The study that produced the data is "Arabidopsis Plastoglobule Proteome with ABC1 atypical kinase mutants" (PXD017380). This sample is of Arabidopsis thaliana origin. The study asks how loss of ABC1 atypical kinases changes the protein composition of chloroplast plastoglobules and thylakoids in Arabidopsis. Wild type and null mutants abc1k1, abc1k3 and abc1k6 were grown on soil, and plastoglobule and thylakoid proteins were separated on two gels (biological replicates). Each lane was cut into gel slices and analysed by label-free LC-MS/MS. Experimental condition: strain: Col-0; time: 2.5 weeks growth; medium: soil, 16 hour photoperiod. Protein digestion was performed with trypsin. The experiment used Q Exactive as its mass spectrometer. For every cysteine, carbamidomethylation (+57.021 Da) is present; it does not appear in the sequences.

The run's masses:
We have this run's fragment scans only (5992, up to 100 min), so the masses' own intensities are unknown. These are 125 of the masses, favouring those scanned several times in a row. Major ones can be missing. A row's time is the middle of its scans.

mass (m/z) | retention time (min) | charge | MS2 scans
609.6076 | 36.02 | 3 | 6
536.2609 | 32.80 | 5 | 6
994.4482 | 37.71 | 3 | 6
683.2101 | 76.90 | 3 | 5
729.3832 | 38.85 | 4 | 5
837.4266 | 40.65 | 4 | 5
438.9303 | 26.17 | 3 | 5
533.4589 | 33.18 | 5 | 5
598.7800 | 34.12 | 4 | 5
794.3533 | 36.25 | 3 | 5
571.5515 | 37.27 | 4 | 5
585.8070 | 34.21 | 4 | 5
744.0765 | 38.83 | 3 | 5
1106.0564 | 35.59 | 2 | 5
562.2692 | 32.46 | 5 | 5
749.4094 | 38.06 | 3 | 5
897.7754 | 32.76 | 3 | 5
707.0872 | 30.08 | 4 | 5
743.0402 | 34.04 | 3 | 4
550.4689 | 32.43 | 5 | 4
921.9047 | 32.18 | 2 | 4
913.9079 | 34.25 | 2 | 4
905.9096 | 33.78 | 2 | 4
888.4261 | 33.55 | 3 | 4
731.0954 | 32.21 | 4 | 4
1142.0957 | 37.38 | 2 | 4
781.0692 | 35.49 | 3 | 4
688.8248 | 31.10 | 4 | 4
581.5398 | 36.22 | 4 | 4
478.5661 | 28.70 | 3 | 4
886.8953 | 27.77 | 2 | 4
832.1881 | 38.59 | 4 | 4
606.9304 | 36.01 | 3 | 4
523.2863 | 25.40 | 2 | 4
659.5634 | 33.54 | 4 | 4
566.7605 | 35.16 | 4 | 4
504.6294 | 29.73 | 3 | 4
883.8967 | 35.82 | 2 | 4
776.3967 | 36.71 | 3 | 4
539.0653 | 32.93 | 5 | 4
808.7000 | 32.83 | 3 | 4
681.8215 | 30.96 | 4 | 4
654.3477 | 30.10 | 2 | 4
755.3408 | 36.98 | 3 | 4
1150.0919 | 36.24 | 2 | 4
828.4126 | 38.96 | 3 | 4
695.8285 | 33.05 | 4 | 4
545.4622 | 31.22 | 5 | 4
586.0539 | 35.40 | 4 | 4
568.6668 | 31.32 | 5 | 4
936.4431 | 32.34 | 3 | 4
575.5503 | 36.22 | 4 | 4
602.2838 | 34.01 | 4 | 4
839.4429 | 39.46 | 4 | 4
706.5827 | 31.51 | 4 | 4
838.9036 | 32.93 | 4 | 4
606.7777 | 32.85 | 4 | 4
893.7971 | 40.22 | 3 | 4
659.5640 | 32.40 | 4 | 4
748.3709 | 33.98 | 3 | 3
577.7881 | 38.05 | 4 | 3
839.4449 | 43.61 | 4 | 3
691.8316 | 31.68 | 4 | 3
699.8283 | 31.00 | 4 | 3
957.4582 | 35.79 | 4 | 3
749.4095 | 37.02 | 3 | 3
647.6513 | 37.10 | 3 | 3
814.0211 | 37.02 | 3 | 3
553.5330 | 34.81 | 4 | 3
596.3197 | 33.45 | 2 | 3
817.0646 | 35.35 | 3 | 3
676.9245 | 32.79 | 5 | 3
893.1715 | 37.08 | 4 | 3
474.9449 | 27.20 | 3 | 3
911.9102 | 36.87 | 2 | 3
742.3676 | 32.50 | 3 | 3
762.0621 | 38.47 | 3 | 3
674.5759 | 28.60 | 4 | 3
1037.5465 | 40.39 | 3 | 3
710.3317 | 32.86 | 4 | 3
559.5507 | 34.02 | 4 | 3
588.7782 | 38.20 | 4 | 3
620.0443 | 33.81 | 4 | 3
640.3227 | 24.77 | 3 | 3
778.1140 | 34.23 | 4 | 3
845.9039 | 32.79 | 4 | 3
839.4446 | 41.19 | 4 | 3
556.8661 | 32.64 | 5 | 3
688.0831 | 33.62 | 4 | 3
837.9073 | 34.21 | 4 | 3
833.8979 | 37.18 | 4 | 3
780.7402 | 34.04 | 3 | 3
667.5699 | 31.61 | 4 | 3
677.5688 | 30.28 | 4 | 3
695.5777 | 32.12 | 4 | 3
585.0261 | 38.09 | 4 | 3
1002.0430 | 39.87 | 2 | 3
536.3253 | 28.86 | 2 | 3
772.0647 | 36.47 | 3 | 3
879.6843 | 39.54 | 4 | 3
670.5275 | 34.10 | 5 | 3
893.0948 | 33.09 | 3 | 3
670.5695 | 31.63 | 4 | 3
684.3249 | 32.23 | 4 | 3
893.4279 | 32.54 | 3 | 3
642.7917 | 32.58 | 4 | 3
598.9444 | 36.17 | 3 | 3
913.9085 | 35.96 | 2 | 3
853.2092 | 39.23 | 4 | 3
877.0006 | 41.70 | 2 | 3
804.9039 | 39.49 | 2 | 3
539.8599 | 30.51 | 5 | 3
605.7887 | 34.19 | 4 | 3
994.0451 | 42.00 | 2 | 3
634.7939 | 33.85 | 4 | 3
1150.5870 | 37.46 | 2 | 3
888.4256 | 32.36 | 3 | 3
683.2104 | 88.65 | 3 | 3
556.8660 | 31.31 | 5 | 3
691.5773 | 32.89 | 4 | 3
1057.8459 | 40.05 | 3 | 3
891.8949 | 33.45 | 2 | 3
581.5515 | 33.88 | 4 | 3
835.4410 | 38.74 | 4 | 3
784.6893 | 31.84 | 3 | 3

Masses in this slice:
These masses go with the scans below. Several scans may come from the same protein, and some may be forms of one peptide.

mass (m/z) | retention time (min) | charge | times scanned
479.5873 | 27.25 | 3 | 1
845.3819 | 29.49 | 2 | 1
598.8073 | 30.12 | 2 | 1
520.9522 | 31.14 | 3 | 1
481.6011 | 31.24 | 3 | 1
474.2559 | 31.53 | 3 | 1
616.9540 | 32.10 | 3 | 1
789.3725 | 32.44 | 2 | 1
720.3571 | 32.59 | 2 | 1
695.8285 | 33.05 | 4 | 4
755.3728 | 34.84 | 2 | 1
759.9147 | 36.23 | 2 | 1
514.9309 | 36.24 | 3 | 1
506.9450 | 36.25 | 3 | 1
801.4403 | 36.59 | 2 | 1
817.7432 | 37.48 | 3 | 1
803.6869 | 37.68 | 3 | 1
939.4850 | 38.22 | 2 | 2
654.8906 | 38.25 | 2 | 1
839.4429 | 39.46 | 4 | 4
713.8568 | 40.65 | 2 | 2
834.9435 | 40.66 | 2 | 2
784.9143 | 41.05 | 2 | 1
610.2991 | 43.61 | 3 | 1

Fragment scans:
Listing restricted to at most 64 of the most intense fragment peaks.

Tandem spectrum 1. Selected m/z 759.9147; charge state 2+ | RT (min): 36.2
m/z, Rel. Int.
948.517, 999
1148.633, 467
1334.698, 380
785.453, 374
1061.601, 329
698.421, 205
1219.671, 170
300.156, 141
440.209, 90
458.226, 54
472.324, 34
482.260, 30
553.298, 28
Best match: AIDASIYSPELIAR (near certain)
Annotated peaks:
948.517 y(8)
1148.633 y(10)
1334.698 y(12)
785.453 y(7)
1061.601 y(9)
698.421 y(6)
1219.671 y(11)
300.156 b(3)
458.226 b(5)
472.324 y(4)
553.298 b(6)-H2O

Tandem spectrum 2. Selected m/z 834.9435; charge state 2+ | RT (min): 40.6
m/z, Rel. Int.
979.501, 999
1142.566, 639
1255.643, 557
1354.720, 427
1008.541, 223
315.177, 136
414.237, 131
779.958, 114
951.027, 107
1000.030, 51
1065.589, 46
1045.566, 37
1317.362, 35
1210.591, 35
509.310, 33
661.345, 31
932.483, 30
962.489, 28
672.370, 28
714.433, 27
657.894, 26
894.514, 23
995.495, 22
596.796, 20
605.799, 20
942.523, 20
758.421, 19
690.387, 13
Best match: NTVVLYPFGW(+31.99)TAIR (long shot); alternatively NTVVLYPFGW(+31.99)TALR (long shot)
Annotated peaks for the first candidate:
979.501 y(8)
1142.566 y(9)
1255.643 y(10)
1354.720 y(11)
414.237 b(4)
509.310 b(5)-H2O
672.370 b(6)-H2O
690.387 b(6)

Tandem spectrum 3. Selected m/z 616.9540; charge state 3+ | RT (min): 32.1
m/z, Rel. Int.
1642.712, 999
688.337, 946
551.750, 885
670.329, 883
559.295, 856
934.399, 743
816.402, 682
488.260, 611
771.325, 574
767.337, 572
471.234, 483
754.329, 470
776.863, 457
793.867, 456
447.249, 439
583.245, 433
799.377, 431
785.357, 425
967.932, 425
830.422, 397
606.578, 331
Best match: VYQELNYVQEAQNAR + an aluminium ion in place of three protons (+23.958 Da) (site open) (very likely)
Annotated peaks:
688.337 y(6)
670.329 y(6)-H2O
559.295 y(5)
934.399 b(7)
816.402 y(7)
488.260 y(4)
771.325 b(6)
471.234 y(4)-NH3
793.867 y(13)²⁺
799.377 y(7)-NH3
785.357 y(13)-NH3²⁺

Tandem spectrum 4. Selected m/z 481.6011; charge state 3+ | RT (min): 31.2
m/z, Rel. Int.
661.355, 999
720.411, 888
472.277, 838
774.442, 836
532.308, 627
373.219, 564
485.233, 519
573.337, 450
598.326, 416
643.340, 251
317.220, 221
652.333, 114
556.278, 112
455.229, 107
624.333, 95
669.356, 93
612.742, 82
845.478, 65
Best match: LNEQLAIESQGLK (near certain)
Annotated peaks:
661.355 y(6)
774.442 y(7)
532.308 y(5)
485.233 b(4)
598.326 b(5)
643.340 y(6)-H2O
317.220 y(3)
652.333 b(6)-NH3
669.356 b(6)
845.478 y(8)

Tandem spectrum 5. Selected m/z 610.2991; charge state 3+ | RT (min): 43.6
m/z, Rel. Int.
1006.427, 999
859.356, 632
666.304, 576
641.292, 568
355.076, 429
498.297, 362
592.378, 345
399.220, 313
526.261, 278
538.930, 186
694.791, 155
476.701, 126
Best match: ADVLVPDIFW(+31.99)DYTSR (toss-up)
Annotated peaks:
1006.427 y(7)
859.356 y(6)
666.304 y(10)²⁺
641.292 y(5)
498.297 b(5)
399.220 b(4)
526.261 y(4)

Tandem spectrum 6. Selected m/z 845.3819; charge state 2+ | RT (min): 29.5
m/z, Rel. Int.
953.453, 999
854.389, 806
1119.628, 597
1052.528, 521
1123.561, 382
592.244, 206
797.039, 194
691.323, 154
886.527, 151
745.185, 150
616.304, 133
Best match: YSNSDAVVYVGCGE(+14.02)R (long shot)
Annotated peaks:
953.453 y(8)
854.389 y(7)
1052.528 y(9)
1123.561 y(10)
592.244 y(5)
691.323 y(6)

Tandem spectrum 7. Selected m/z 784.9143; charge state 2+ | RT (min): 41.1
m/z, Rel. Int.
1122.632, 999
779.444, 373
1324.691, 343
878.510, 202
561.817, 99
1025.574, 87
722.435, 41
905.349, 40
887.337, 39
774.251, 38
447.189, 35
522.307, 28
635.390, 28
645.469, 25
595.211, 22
Best match: IMSDPFVGSLTFVR (near certain)
Annotated peaks:
1122.632 y(10)
779.444 y(7)
1324.691 y(12)
878.510 y(8)
561.817 y(10)²⁺
1025.574 y(9)
447.189 b(4)
522.307 y(4)
635.390 y(5)

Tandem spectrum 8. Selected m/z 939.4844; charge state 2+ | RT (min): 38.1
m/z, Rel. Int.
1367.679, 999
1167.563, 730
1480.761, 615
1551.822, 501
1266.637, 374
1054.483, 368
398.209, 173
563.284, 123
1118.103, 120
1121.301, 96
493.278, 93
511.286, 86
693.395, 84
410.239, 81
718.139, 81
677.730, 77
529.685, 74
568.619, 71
Best match: TPQALTVINYVDATESR (very likely)
Annotated peaks:
1367.679 y(12)
1167.563 y(10)
1480.761 y(13)
1551.822 y(14)
1266.637 y(11)
1054.483 y(9)
398.209 b(4)
563.284 y(5)
493.278 b(5)-H2O
511.286 b(5)
693.395 b(7)-H2O
410.239 internal PQAL

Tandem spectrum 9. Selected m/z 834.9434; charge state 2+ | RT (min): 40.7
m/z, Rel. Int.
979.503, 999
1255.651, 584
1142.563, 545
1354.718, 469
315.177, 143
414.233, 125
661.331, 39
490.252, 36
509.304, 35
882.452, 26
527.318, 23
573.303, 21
Best match: NTVVLYPFGW(+31.99)TAIR (long shot); alternatively NTVVLYPFGW(+31.99)TALR (long shot)
Annotated peaks for the first candidate:
979.503 y(8)
1255.651 y(10)
1142.563 y(9)
1354.718 y(11)
414.233 b(4)
661.331 y(5)-NH3
490.252 y(8)²⁺
509.304 b(5)-H2O
882.452 y(7)
527.318 b(5)

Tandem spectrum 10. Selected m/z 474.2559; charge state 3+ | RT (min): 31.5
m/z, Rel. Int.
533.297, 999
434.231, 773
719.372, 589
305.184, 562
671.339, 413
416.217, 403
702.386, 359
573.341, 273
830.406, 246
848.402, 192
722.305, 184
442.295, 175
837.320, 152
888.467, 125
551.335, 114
Best match: KVLTMEWVEGTK (near certain)
Annotated peaks:
533.297 y(5)
434.231 y(4)
719.372 y(6)
305.184 y(3)
416.217 y(4)-H2O
702.386 b(6)
573.341 b(5)
830.406 y(7)-H2O
848.402 y(7)
442.295 b(4)
888.467 b(7)

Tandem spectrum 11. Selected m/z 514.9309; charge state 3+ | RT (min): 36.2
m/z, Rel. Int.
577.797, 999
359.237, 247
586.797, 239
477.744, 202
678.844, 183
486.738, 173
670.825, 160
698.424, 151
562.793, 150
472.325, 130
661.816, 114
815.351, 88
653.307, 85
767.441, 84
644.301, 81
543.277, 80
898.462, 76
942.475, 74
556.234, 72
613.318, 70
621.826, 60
Best match: AIDASIYSPELIAR with an aluminium ion in place of three protons (+23.958 Da) (unlocalised) (toss-up)
Annotated peaks:
577.797 y(10)-H2O²⁺
359.237 y(3)
586.797 y(10)²⁺
477.744 y(8)-H2O²⁺
486.738 y(8)²⁺
670.825 y(12)-H2O²⁺
472.325 y(4)
543.277 y(9)²⁺
613.318 y(11)-H2O²⁺

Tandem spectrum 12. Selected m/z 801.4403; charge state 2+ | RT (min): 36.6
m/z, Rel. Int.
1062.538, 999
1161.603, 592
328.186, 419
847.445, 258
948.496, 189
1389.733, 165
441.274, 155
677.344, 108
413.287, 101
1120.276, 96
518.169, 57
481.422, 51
Best match: VLDLVNTGIQCSLR(+14.02) (very likely)
Annotated peaks:
1062.538 y(9)
1161.603 y(10)
328.186 b(3)
847.445 y(7)
948.496 y(8)
1389.733 y(12)
441.274 b(4)
677.344 y(5)

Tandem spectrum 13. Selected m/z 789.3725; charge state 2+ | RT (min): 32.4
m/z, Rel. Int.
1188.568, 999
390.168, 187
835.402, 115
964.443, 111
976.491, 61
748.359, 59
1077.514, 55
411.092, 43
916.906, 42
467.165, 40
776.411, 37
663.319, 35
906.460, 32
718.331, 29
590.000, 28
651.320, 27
Best match: M(+15.99)EIPDEALGCGLTR (very likely)
Annotated peaks:
1188.568 y(11)
390.168 b(3)
976.491 y(9)
776.411 y(7)
663.319 y(6)
651.320 y(12)²⁺

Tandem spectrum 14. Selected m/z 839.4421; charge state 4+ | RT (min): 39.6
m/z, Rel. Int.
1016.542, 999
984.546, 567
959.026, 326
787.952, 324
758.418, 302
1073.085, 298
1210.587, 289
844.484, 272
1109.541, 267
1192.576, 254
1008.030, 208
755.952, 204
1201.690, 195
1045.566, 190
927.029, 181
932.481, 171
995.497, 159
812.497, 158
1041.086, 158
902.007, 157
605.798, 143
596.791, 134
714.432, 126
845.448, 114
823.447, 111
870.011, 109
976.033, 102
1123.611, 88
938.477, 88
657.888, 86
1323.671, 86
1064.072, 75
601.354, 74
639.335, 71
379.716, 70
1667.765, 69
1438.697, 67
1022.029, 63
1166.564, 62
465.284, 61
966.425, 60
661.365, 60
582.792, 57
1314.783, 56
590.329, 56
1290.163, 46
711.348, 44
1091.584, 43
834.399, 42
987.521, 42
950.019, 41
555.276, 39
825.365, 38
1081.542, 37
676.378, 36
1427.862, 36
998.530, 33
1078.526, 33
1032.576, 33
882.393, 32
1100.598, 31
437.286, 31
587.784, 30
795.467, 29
Best match: no reliable match

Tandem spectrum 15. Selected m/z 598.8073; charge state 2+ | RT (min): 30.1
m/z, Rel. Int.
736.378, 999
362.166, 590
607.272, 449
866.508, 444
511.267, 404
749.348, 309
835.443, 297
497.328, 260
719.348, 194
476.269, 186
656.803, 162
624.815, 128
Best match: FDVVPQHIQN (very likely)
Annotated peaks:
736.378 y(6)
362.166 b(3)
511.267 y(4)
835.443 y(7)
719.348 y(6)-NH3

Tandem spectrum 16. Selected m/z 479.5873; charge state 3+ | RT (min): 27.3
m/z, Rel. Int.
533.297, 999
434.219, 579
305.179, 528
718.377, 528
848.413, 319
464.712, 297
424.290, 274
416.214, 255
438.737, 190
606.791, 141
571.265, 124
Relative to scan 10, the neutral mass is about 15.99 Da heavier. Shared peaks include that scan's y(3), y(5) and y(7). Moved by the same mass: scan 10's b(6) to 718.377.
Best match: KVLTM(+15.99)EWVEGTK (very likely)
Annotated peaks:
533.297 y(5)
434.219 y(4)
305.179 y(3)
718.377 b(6)
848.413 y(7)
424.290 b(4)-H2O
416.214 y(4)-H2O

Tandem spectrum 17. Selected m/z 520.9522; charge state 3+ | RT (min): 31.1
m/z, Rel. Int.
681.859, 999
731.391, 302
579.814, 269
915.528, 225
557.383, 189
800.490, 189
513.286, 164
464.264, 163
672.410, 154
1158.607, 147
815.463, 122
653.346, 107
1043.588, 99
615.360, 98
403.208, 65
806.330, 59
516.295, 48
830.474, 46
Best match: VVGFDQDKDVAVLR (near certain)
Annotated peaks:
681.859 y(12)²⁺
731.391 y(13)²⁺
579.814 y(10)²⁺
915.528 y(8)
557.383 y(5)
800.490 y(7)
513.286 y(9)-H2O²⁺
672.410 y(6)
1158.607 y(10)
653.346 y(11)²⁺
1043.588 y(9)

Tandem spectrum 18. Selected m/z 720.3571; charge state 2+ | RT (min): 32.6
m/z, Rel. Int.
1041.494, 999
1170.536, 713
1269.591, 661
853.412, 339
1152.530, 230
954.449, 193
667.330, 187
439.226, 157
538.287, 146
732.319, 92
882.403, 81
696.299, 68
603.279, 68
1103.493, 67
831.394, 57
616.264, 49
Best match: AVVESTWEVEYK (near certain)
Annotated peaks:
1041.494 y(8)
1170.536 y(9)
1269.591 y(10)
853.412 y(6)
1152.530 y(9)-H2O
954.449 y(7)
667.330 y(5)
439.226 y(3)
538.287 y(4)

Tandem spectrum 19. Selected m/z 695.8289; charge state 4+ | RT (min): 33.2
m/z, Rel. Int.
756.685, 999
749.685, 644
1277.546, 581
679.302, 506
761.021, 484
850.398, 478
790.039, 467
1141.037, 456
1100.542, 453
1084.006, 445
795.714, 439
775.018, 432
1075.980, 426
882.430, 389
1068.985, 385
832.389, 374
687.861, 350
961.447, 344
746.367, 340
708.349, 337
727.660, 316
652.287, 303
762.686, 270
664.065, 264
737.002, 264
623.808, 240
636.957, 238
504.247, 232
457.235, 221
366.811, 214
Best match: not identified

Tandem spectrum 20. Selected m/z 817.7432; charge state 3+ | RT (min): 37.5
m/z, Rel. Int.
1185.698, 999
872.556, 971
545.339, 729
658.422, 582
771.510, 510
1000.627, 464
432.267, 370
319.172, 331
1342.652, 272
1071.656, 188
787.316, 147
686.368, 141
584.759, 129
Best match: SASASANSQM(+15.99)DTVNAQTLILLSGR (very likely)
Annotated peaks:
1185.698 y(11)
872.556 y(8)
545.339 y(5)
658.422 y(6)
771.510 y(7)
1000.627 y(9)
319.172 y(3)
1071.656 y(10)
787.316 b(9)-NH3

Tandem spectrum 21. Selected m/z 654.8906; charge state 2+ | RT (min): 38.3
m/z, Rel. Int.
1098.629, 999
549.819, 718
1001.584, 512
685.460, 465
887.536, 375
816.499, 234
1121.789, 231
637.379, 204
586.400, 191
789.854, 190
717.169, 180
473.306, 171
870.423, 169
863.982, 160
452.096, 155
Best match: PLPNAMVLVNLK (near certain)
Annotated peaks:
1098.629 y(10)
549.819 y(10)²⁺
1001.584 y(9)
685.460 y(6)
887.536 y(8)
816.499 y(7)
473.306 y(4)

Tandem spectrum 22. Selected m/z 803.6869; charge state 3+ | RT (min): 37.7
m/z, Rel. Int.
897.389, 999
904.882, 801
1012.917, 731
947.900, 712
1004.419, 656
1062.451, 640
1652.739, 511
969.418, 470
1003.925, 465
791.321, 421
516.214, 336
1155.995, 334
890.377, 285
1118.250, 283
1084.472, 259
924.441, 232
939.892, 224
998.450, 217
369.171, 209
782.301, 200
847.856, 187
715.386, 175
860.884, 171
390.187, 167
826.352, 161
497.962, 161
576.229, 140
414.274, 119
Best match: unidentified

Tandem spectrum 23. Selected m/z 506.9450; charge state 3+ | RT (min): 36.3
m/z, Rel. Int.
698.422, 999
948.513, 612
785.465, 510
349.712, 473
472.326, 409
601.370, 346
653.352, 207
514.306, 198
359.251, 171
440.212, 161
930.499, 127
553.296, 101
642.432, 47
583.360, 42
Same neutral mass as scan 1, in a different charge state and at about the same time. Shared peaks include that scan's y(4), y(6), y(7) and y(8).
Best match: AIDASIYSPELIAR (very likely)
Annotated peaks:
698.422 y(6)
948.513 y(8)
785.465 y(7)
349.712 y(6)²⁺
472.326 y(4)
601.370 y(5)
440.212 b(5)-H2O
930.499 y(8)-H2O
553.296 b(6)-H2O
583.360 y(5)-H2O

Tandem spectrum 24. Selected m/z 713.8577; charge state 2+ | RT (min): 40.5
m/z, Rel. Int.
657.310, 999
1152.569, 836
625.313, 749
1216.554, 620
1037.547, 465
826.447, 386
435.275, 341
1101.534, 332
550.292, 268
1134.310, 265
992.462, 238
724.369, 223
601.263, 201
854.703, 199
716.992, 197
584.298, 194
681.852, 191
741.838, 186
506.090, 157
Best match: LPDM(+15.99)QLYDLFR (near certain)
Annotated peaks:
657.310 y(10)²⁺
1152.569 y(9)-CH4SO
625.313 y(10)-CH4SO²⁺
1216.554 y(9)
826.447 y(6)
435.275 y(3)
1101.534 y(8)
550.292 y(4)
601.263 b(5)
681.852 parent-CH4SO²⁺

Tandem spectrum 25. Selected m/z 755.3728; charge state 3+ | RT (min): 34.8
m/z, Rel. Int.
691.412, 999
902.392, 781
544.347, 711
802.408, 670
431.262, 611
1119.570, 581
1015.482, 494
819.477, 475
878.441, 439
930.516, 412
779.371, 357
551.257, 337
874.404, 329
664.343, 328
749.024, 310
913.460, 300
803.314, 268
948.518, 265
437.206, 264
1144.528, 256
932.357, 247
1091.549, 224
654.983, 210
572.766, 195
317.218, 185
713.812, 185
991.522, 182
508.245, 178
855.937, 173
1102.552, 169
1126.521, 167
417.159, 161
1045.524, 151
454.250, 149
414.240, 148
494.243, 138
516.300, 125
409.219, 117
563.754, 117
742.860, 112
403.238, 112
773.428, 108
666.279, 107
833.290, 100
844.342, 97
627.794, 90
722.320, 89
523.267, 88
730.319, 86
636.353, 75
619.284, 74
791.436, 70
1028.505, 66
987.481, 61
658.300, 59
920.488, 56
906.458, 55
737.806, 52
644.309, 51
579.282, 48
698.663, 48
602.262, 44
Best match: no confident match

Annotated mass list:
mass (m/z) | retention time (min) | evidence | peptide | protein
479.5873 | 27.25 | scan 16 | KVLTM(+15.99)EWVEGTK | ABC1K3
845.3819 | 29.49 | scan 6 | YSNSDAVVYVGCGE(+14.02)R (only a guess) | VHA-A, if the peptide is right
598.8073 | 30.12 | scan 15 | FDVVPQHIQN | CPEFG
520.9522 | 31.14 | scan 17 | VVGFDQDKDVAVLR | DEGP1
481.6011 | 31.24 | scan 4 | LNEQLAIESQGLK | ABC1K3
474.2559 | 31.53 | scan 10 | KVLTMEWVEGTK | ABC1K3
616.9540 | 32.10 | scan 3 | VYQELNYVQEAQNAR, carrying an aluminium ion in place of three protons (+23.958 Da) at an undetermined site | ABC1K3
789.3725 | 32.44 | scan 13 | M(+15.99)EIPDEALGCGLTR | AAO
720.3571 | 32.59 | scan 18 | AVVESTWEVEYK | AAO
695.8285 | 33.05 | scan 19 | unknown | -
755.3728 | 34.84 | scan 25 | unknown | -
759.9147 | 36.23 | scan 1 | AIDASIYSPELIAR | ABC1K3
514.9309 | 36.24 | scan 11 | AIDASIYSPELIAR and an aluminium ion in place of three protons (+23.958 Da), position not fixed by the fragments (only a guess) | ABC1K3, if the peptide is right
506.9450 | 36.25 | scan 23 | AIDASIYSPELIAR | ABC1K3
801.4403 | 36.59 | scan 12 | VLDLVNTGIQCSLR(+14.02) | ABC1K3
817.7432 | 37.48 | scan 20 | SASASANSQM(+15.99)DTVNAQTLILLSGR | ELT4
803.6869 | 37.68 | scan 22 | unknown | -
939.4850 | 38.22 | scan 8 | TPQALTVINYVDATESR | AAO
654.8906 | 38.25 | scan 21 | PLPNAMVLVNLK | ISPG
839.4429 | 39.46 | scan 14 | unknown | -
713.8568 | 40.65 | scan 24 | LPDM(+15.99)QLYDLFR | ELT4
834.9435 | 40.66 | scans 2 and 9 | NTVVLYPFGW(+31.99)TAIR (only a guess) | AAO, if the peptide is right
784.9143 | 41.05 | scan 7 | IMSDPFVGSLTFVR | CPEFG
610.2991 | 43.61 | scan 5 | ADVLVPDIFW(+31.99)DYTSR (only a guess) | ABC1K3, if the peptide is right

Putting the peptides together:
- Scans 1, 3, 4, 10, 12, 16 and 23: 5 peptides of Protein ACTIVITY OF BC1 COMPLEX KINASE 3, chloroplastic (ABC1K3, Q9MA15). These scans cover residues 90-103, 291-305 and 330-368 of its 711 residues. Scans 5 and 11 may belong here too.
- Scans 7 and 15: 2 peptides of Elongation factor G, chloroplastic (CPEFG, Q9SI75). These scans cover residues 403-416 and 763-772 of its 783 residues.
- Scans 8, 13 and 18: 3 peptides of L-ascorbate oxidase (AAO, Q8LPL3). These scans cover residues 22-33, 308-324 and 551-564 of its 573 residues. Scans 2 and 9 may belong here too.
- Scans 20 and 24: 2 peptides of Esterase/lipase/thioesterase family protein (ELT4, Q9FLL7). These scans cover residues 296-319 and 474-484 of its 689 residues.